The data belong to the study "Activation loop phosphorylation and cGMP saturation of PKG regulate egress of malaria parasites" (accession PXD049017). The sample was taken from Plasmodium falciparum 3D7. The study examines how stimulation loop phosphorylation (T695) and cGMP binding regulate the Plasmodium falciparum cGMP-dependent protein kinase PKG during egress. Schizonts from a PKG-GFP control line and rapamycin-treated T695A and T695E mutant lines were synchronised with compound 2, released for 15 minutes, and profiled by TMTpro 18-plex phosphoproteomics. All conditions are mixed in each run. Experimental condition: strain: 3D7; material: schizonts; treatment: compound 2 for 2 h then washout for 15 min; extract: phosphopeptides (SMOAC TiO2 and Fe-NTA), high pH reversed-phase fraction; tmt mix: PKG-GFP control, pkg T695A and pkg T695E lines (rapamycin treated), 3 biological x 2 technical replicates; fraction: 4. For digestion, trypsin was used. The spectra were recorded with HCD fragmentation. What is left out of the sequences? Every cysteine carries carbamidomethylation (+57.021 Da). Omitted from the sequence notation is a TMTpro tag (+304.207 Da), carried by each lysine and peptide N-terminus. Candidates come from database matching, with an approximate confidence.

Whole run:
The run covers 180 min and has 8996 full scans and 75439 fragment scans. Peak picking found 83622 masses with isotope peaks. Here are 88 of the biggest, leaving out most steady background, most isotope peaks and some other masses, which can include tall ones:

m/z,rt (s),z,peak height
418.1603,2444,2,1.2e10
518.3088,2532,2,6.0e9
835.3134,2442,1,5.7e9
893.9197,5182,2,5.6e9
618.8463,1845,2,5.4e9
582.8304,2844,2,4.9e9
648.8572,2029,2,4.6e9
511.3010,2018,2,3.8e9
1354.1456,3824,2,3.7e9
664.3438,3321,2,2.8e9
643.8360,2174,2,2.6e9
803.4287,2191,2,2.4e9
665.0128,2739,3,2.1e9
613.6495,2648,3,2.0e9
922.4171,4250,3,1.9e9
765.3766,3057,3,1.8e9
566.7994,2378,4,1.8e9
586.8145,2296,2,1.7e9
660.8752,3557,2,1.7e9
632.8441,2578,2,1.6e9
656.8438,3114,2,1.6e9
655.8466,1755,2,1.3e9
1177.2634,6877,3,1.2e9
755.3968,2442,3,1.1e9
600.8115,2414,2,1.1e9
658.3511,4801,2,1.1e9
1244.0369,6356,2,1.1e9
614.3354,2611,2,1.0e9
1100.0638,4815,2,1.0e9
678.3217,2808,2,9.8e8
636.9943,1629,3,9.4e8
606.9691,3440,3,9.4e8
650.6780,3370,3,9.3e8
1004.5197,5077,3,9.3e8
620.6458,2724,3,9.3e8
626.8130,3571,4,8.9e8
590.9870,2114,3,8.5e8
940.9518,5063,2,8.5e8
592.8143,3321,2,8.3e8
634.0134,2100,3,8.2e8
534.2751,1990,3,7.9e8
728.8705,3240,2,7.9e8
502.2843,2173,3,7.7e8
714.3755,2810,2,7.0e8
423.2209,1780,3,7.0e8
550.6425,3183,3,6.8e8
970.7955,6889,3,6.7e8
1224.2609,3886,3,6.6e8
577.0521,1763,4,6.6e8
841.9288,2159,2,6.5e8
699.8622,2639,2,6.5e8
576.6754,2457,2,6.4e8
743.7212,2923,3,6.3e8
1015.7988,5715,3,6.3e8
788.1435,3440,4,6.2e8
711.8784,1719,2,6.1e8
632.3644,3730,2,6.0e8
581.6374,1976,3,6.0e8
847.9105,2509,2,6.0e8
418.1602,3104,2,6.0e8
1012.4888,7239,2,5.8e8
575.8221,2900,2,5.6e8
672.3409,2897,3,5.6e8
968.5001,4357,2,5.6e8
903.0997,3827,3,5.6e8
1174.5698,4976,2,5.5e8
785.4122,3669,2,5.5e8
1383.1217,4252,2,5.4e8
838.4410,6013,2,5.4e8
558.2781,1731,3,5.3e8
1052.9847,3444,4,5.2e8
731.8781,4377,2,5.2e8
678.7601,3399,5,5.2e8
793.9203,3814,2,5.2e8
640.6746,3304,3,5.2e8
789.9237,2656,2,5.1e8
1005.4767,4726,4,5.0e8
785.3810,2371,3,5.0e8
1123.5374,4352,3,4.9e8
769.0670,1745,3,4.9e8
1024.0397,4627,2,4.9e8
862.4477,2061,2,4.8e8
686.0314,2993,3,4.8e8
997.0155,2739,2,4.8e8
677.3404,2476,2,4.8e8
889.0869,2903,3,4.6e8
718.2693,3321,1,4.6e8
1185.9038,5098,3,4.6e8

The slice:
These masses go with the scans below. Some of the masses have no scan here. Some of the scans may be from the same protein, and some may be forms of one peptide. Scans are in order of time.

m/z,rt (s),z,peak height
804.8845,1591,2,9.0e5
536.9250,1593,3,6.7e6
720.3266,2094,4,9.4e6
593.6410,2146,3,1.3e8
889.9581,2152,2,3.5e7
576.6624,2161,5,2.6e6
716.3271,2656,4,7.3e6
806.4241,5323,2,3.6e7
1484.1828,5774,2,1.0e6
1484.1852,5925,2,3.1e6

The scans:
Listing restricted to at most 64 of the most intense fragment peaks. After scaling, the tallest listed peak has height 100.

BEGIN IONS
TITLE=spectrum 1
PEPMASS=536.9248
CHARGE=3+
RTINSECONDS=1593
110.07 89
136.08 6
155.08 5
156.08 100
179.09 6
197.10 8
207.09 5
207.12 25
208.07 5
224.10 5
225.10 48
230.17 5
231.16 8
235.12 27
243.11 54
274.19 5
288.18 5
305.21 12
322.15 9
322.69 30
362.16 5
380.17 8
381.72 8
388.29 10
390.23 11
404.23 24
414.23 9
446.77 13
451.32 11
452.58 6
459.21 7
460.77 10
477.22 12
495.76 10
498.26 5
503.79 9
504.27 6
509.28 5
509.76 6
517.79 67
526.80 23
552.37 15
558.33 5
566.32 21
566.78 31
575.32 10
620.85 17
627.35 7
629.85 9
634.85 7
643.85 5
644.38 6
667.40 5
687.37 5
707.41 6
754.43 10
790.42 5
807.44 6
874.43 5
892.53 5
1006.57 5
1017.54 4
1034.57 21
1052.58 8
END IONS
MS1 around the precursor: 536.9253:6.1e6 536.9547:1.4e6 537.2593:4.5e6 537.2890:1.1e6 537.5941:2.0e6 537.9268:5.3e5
Peak annotations: 110.07 -> immonium H, 136.08 -> immonium Y, 156.08 -> y1, 207.12 -> int PH-CO, 225.10 -> y2-H2O, 231.16 -> b1^2, 235.12 -> int PH, 243.11 -> y2, 288.18 -> b2^2, 305.21 -> whole tag, 322.15 -> int PHS, 322.69 -> b3-H3PO4^2, 362.16 -> y3-H2O, 380.17 -> y3, 404.23 -> b4-H3PO4^2, 459.21 -> y4-H2O, 460.77 -> b5-H3PO4^2, 477.22 -> y4, 504.27 -> prec-H3PO4^3, 509.76 -> b5^2, 517.79 -> b6-H3PO4^2, 558.33 -> b2-NH3, 566.32 -> b7-H3PO4^2, 566.78 -> b6^2, 634.85 -> b8-H3PO4^2, 644.38 -> b3-H3PO4, 807.44 -> b4-H3PO4, 1034.57 -> b6-H3PO4
Proposed peptide: RNS[+79.9663]YINPHSH
Certainty: 0.99
From: Pv-fam-g protein (PF3D7_1455300, Q8IKS5)

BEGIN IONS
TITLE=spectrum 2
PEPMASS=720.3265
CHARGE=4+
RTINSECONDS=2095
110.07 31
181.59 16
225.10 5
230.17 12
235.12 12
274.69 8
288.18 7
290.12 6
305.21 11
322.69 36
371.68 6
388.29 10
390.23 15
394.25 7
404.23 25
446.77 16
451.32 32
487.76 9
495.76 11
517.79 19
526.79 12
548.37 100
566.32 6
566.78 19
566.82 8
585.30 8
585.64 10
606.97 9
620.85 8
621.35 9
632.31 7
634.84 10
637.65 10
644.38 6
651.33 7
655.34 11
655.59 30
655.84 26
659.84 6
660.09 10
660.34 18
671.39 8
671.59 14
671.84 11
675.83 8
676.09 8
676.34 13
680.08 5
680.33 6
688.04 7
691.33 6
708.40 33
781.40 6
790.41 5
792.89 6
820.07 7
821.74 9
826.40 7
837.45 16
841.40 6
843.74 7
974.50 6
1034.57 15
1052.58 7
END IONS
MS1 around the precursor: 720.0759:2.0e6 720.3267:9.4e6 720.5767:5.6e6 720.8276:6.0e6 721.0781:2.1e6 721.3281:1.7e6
Peak annotations: 110.07 -> immonium H, 225.10 -> int HS, 235.12 -> int PH, 274.69 -> y2^2, 288.18 -> b2^2, 305.21 -> whole tag, 322.69 -> b3-H3PO4^2, 371.68 -> b3^2, 404.23 -> b4-H3PO4^2, 451.32 -> y1, 487.76 -> y5^2, 517.79 -> b6-H3PO4^2, 548.37 -> y2, 566.32 -> b7-H3PO4^2, 566.78 -> b6^2, 566.82 -> b7-H3PO4^2 iso1, 634.84 -> b8-H3PO4^2, 644.38 -> b3-H3PO4, 708.40 -> y3, 837.45 -> y4, 974.50 -> y5, 1034.57 -> b6-H3PO4
Proposed peptide: RNS[+79.9663]YINPHS[+79.9663]HSM[+15.9949]HECPK
Certainty: 0.60
Next best: RNS[+79.9663]YINPHSHS[+79.9663]M[+15.9949]HECPK (0.35)
Too few site-determining ions to place the modification firmly.
From: Pv-fam-g protein (PF3D7_1455300, Q8IKS5)

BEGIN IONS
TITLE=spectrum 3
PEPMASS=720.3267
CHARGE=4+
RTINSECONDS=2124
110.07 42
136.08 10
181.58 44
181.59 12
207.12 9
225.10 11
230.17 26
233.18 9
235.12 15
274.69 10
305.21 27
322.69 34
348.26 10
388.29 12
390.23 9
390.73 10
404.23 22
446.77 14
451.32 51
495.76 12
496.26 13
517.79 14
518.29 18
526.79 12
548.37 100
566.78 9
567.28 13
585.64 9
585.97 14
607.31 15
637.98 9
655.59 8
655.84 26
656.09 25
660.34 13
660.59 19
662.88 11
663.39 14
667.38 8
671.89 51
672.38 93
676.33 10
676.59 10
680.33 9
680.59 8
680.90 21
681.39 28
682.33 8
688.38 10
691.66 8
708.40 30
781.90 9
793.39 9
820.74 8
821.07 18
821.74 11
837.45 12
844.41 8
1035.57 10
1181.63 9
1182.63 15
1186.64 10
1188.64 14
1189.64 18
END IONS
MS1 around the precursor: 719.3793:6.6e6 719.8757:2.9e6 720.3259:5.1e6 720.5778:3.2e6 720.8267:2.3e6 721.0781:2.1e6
Peak annotations: 110.07 -> immonium H, 136.08 -> immonium Y, 274.69 -> y2^2, 305.21 -> whole tag, 322.69 -> b3-H3PO4^2, 404.23 -> b4-H3PO4^2, 451.32 -> y1, 517.79 -> b6-H3PO4^2, 518.29 -> b6-H3PO4^2 iso1, 548.37 -> y2, 566.78 -> b6^2, 708.40 -> y3, 837.45 -> y4
Proposed peptide: RNS[+79.9663]YINPHS[+79.9663]HSM[+15.9949]HECPK
Certainty: 0.65
Next best: RNS[+79.9663]YINPHSHS[+79.9663]M[+15.9949]HECPK (0.25)
Too few site-determining ions to place the modification firmly.
From: Pv-fam-g protein (PF3D7_1455300, Q8IKS5)

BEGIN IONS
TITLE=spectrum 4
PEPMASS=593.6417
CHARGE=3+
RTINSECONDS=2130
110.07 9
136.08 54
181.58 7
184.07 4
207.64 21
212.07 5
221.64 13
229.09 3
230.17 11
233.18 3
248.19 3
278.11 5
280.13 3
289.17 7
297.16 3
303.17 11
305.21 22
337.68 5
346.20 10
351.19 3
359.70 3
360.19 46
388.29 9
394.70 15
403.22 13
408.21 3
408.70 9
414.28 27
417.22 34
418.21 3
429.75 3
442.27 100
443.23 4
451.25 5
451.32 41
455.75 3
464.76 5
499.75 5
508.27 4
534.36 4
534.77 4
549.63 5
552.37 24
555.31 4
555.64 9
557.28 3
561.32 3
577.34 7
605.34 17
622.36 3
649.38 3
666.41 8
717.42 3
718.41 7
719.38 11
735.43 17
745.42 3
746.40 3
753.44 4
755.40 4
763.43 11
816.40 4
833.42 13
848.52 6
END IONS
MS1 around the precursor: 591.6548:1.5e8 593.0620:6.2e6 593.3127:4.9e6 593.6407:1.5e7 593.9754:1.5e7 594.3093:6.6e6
Peak annotations: 110.07 -> immonium H, 136.08 -> immonium Y, 221.64 -> b1^2, 229.09 -> int NN, 278.11 -> int YN, 303.17 -> b2^2, 305.21 -> whole tag, 351.19 -> b3-H2O^2, 360.19 -> b3^2, 408.21 -> b4-H2O^2, 408.70 -> b4-NH3^2, 414.28 -> a1, 417.22 -> b4^2, 442.27 -> b1, 451.32 -> y1, 464.76 -> b5-H2O^2, 508.27 -> b6-H3PO4^2, 534.36 -> y2-H2O, 552.37 -> y2, 577.34 -> a2, 605.34 -> b2, 649.38 -> y3-NH3, 666.41 -> y3, 719.38 -> b3, 735.43 -> y4-H3PO4, 816.40 -> b4-NH3, 833.42 -> b4, 848.52 -> y5-H3PO4
Proposed peptide: HYNNIS[+79.9663]NTK
Certainty: 0.98
From: Pv-fam-g protein (PF3D7_1455300, Q8IKS5)

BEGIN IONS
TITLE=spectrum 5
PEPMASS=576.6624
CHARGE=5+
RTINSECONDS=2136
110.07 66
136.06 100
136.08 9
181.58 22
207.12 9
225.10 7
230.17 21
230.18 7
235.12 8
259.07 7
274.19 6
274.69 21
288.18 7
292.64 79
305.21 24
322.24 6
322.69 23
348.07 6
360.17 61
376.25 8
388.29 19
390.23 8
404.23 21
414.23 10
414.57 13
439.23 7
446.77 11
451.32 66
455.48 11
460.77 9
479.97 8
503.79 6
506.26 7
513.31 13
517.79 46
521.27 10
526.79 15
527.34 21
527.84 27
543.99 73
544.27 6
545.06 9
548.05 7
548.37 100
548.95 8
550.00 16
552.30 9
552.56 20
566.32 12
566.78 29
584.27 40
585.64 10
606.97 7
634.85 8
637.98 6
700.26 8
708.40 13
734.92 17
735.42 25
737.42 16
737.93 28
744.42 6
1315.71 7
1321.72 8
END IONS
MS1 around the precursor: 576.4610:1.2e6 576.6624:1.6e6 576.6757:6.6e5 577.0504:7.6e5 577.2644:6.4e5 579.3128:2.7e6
Peak annotations: 110.07 -> immonium H, 136.08 -> immonium Y, 274.69 -> y2^2, 288.18 -> b2^2, 305.21 -> whole tag, 322.69 -> b3-H3PO4^2, 404.23 -> b4-H3PO4^2, 451.32 -> y1, 460.77 -> b5-H3PO4^2, 517.79 -> b6-H3PO4^2, 548.37 -> y2, 566.32 -> b7-H3PO4^2, 566.78 -> b6^2, 634.85 -> b8-H3PO4^2, 708.40 -> y3
Proposed peptide: RNS[+79.9663]YINPHS[+79.9663]HSM[+15.9949]HECPK isolated at M+1
Certainty: 0.60
Next best: RNS[+79.9663]YINPHSHS[+79.9663]M[+15.9949]HECPK isolated at M+1 (0.35)
Too few site-determining ions to place the modification firmly.
From: Pv-fam-g protein (PF3D7_1455300, Q8IKS5)

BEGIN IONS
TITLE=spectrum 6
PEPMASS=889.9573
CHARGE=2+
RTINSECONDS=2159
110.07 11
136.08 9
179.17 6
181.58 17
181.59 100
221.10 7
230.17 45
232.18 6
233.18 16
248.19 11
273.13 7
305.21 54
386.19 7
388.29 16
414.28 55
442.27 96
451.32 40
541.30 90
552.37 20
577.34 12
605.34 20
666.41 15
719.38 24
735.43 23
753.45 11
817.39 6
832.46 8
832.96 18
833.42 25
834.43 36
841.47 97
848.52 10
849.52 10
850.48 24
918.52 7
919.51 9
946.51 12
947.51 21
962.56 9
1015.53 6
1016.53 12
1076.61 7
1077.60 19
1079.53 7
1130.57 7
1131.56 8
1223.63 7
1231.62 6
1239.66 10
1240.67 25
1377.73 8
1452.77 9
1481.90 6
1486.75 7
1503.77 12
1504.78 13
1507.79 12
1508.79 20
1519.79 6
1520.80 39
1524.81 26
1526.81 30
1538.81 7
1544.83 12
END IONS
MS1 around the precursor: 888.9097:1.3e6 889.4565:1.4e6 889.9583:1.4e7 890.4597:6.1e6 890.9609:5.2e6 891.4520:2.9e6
The same neutral mass as scan 4, at another charge and at about the same time. Recurring here: that scan's b1, b2, b3, b4, y1, y2 and y3.
Peak annotations: 110.07 -> immonium H, 136.08 -> immonium Y, 305.21 -> whole tag, 414.28 -> a1, 442.27 -> b1, 451.32 -> y1, 552.37 -> y2, 577.34 -> a2, 605.34 -> b2, 666.41 -> y3, 719.38 -> b3, 735.43 -> y4-H3PO4, 833.42 -> b4, 848.52 -> y5-H3PO4, 849.52 -> y5-H3PO4 iso1, 918.52 -> a5, 946.51 -> b5, 962.56 -> y6-H3PO4, 1015.53 -> b6-H3PO4, 1076.61 -> y7-H3PO4, 1239.66 -> y8-H3PO4
Proposed peptide: HYNNIS[+79.9663]NTK
Certainty: 0.99
From: Pv-fam-g protein (PF3D7_1455300, Q8IKS5)

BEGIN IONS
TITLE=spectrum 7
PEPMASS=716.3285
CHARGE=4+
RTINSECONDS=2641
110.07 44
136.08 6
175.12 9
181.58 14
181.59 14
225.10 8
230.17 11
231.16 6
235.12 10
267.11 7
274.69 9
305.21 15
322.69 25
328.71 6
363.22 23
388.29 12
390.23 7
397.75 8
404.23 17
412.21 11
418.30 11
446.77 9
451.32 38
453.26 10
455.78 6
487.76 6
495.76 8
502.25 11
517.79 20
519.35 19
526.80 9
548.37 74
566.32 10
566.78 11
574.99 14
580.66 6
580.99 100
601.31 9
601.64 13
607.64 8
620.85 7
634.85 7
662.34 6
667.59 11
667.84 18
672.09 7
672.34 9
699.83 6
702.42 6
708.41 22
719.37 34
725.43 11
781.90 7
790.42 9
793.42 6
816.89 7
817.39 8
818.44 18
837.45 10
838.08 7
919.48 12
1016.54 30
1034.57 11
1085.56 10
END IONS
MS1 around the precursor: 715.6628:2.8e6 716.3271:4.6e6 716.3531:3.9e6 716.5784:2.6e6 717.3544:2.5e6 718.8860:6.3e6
Peak annotations: 110.07 -> immonium H, 136.08 -> immonium Y, 231.16 -> b1^2, 274.69 -> y2^2, 305.21 -> whole tag, 322.69 -> b3-H3PO4^2, 404.23 -> b4-H3PO4^2, 451.32 -> y1, 487.76 -> y5^2, 517.79 -> b6-H3PO4^2, 548.37 -> y2, 566.32 -> b7-H3PO4^2, 566.78 -> b6^2, 634.85 -> b8-H3PO4^2, 699.83 -> y9-H3PO4^2, 708.41 -> y3, 816.89 -> y11-H3PO4^2, 817.39 -> y11-H3PO4^2 iso1, 837.45 -> y4, 1034.57 -> b6-H3PO4
Proposed peptide: RNS[+79.9663]YINPHS[+79.9663]HSMHECPK
Certainty: 0.55
Next best: RNS[+79.9663]YINPHSHS[+79.9663]MHECPK (0.45)
Too few site-determining ions to place the modification firmly.
From: Pv-fam-g protein (PF3D7_1455300, Q8IKS5)

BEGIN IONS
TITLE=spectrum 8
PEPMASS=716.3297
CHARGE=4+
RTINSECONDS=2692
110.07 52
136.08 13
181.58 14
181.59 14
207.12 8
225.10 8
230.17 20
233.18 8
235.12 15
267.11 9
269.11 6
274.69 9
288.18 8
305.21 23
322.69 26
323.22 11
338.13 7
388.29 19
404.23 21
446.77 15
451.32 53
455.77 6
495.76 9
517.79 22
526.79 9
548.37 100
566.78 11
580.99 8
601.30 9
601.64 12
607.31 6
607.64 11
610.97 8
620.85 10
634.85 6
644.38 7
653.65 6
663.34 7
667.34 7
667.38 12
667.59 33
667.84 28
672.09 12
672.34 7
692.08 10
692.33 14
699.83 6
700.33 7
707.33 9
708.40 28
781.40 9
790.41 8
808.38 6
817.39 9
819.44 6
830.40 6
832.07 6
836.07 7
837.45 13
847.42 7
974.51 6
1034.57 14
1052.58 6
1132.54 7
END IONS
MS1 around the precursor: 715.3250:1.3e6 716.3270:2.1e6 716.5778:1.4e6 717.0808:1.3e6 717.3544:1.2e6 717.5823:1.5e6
Peak annotations: 110.07 -> immonium H, 136.08 -> immonium Y, 207.12 -> int PH-CO, 225.10 -> int HS, 235.12 -> int PH, 267.11 -> int HE, 269.11 -> int MH, 274.69 -> y2^2, 288.18 -> b2^2, 305.21 -> whole tag, 322.69 -> b3-H3PO4^2, 404.23 -> b4-H3PO4^2, 451.32 -> y1, 517.79 -> b6-H3PO4^2, 548.37 -> y2, 566.78 -> b6^2, 634.85 -> b8-H3PO4^2, 644.38 -> b3-H3PO4, 699.83 -> y9-H3PO4^2, 700.33 -> y9-H3PO4^2 iso1, 708.40 -> y3, 819.44 -> y4-H2O, 837.45 -> y4, 974.51 -> y5, 1034.57 -> b6-H3PO4, 1132.54 -> b6
Proposed peptide: RNS[+79.9663]YINPHS[+79.9663]HSMHECPK
Certainty: 0.60
Next best: RNS[+79.9663]YINPHSHS[+79.9663]MHECPK (0.35)
Too few site-determining ions to place the modification firmly.
From: Pv-fam-g protein (PF3D7_1455300, Q8IKS5)

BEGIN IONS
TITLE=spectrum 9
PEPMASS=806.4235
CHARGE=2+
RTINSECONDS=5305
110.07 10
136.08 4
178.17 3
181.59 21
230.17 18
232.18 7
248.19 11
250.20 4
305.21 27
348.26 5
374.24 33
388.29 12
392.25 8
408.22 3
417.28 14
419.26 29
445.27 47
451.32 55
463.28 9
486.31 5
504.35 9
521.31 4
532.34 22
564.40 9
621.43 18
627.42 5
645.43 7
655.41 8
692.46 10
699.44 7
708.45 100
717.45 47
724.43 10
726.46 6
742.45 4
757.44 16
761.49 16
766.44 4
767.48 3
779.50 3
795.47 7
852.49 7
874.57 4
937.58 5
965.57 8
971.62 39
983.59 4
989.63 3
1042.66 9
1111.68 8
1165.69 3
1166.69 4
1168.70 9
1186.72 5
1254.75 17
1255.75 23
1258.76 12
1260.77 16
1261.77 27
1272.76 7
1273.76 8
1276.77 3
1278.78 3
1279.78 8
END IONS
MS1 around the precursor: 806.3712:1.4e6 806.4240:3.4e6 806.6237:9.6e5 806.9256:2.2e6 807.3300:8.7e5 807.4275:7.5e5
Peak annotations: 305.21 -> whole tag, 445.27 -> b2-H3PO4, 451.32 -> y1, 486.31 -> y7-H3PO4^2, 564.40 -> y2, 621.43 -> y3, 655.41 -> b4-H3PO4, 692.46 -> y4, 757.44 -> prec-H3PO4^2, 761.49 -> y5-H3PO4, 874.57 -> y6-H3PO4, 971.62 -> y7-H3PO4, 1042.66 -> y8-H3PO4
Proposed peptide: S[+79.9663]APIS[+79.9663]AGIK
Certainty: 0.99
From: Histone H3 (PF3D7_0610400, C6KSV0)

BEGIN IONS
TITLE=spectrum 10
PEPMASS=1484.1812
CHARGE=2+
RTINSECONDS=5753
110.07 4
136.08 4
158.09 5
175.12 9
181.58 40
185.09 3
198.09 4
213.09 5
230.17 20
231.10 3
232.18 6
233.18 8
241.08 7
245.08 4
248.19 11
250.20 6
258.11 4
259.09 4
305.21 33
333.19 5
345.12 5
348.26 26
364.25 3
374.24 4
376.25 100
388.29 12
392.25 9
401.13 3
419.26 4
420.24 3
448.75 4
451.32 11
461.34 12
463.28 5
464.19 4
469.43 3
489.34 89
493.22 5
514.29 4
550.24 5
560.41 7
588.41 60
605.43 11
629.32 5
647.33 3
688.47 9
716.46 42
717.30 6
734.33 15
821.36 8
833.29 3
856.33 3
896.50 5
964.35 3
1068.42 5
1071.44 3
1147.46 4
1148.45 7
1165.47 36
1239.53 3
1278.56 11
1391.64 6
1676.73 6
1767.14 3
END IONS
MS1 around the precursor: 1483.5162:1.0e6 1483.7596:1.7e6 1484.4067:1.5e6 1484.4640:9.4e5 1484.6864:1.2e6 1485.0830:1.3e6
Peak annotations: 136.08 -> immonium Y, 158.09 -> y1-NH3, 175.12 -> y1, 185.09 -> int PS, 305.21 -> whole tag, 333.19 -> y3, 345.12 -> int PSC, 348.26 -> a1, 376.25 -> b1, 461.34 -> a2, 489.34 -> b2, 493.22 -> y4, 550.24 -> y5, 560.41 -> a3, 588.41 -> b3, 688.47 -> a4, 716.46 -> b4, 717.30 -> y7-NH3, 734.33 -> y7, 821.36 -> y8, 1068.42 -> y10, 1147.46 -> y11-H2O, 1148.45 -> y11-NH3, 1165.47 -> y11, 1239.53 -> y22^2, 1278.56 -> y12, 1391.64 -> y13, 1676.73 -> y16-H2O
Proposed peptide: AIVQPT[+79.9663]YN[+0.9840]SSEILPSCSPSGCASR isolated at M+1
Certainty: 0.40
Next best: AIVQPTYNS[+79.9663]SEILPSCSPSGCASR isolated at M+2 (0.20); AIVQPTYNSS[+79.9663]EILPSCSPSGCASR isolated at M+2 (0.20); AIVQPT[+79.9663]YNSSEILPSCSPSGCASR isolated at M+2 (0.05)
From: Pv-fam-g protein (PF3D7_1455300, Q8IKS5)

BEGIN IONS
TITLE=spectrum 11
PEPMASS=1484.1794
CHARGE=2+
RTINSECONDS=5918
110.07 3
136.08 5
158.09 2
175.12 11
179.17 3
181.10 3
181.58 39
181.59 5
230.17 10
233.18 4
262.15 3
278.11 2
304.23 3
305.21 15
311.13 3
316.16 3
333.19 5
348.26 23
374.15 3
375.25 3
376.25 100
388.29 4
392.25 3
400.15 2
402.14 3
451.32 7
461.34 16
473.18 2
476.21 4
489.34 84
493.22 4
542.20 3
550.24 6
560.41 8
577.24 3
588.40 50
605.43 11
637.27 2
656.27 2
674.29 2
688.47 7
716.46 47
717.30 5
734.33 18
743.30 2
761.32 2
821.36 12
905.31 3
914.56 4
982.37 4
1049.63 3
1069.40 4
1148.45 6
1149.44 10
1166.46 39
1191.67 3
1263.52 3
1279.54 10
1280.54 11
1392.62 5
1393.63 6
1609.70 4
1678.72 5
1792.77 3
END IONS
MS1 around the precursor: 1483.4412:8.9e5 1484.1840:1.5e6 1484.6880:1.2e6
Peak annotations: 136.08 -> immonium Y, 158.09 -> y1-NH3, 175.12 -> y1, 262.15 -> y2, 278.11 -> int YN, 305.21 -> whole tag, 316.16 -> y3-NH3, 333.19 -> y3, 348.26 -> a1, 376.25 -> b1, 402.14 -> int PSGC, 461.34 -> a2, 473.18 -> int PSGCA, 476.21 -> int PTYN, 489.34 -> b2, 493.22 -> y4, 550.24 -> y5, 560.41 -> a3, 588.40 -> b3, 637.27 -> y6, 688.47 -> a4, 716.46 -> b4, 717.30 -> y7-NH3, 734.33 -> y7, 821.36 -> y8, 914.56 -> b6, 1148.45 -> y11-NH3, 1191.67 -> b8
Proposed peptide: AIVQPTYNSS[+79.9663]EILPSCSPSGCASR isolated at M+2
Certainty: 0.40
Next best: AIVQPTYNS[+79.9663]SEILPSCSPSGCASR isolated at M+2 (0.35); AIVQPTYN[+0.9840]S[+79.9663]SEILPSCSPSGCASR isolated at M+1 (0.10); something unlisted (0.15)
From: Pv-fam-g protein (PF3D7_1455300, Q8IKS5)

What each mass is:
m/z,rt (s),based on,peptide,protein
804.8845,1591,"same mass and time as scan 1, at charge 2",RNS[+79.9663]YINPHSH,Pv-fam-g protein (Q8IKS5)
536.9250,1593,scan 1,RNS[+79.9663]YINPHSH,Pv-fam-g protein (Q8IKS5)
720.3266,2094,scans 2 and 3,RNS[+79.9663]YINPHS[+79.9663]HSM[+15.9949]HECPK (site uncertain),Pv-fam-g protein (Q8IKS5)
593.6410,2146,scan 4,HYNNIS[+79.9663]NTK,Pv-fam-g protein (Q8IKS5)
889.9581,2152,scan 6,HYNNIS[+79.9663]NTK,Pv-fam-g protein (Q8IKS5)
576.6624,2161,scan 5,RNS[+79.9663]YINPHS[+79.9663]HSM[+15.9949]HECPK isolated at M+1 (site uncertain),Pv-fam-g protein (Q8IKS5)
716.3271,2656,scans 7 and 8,RNS[+79.9663]YINPHS[+79.9663]HSMHECPK (site uncertain),Pv-fam-g protein (Q8IKS5)
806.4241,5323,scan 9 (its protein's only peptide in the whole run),S[+79.9663]APIS[+79.9663]AGIK,Histone H3 (C6KSV0) (rests on one peptide)
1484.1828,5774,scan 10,AIVQPT[+79.9663]YN[+0.9840]SSEILPSCSPSGCASR isolated at M+1 (modification uncertain),Pv-fam-g protein (Q8IKS5)
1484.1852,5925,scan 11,AIVQPTYNSS[+79.9663]EILPSCSPSGCASR isolated at M+2 (modification uncertain),Pv-fam-g protein (Q8IKS5)

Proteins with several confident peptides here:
- Scans 1, 2, 3, 4, 5, 6, 7, 8, 10 and 11: 4 peptides of Pv-fam-g protein (PF3D7_1455300, Q8IKS5). These scans cover residues 525-533, 539-562 and 573-589 of its 610 residues.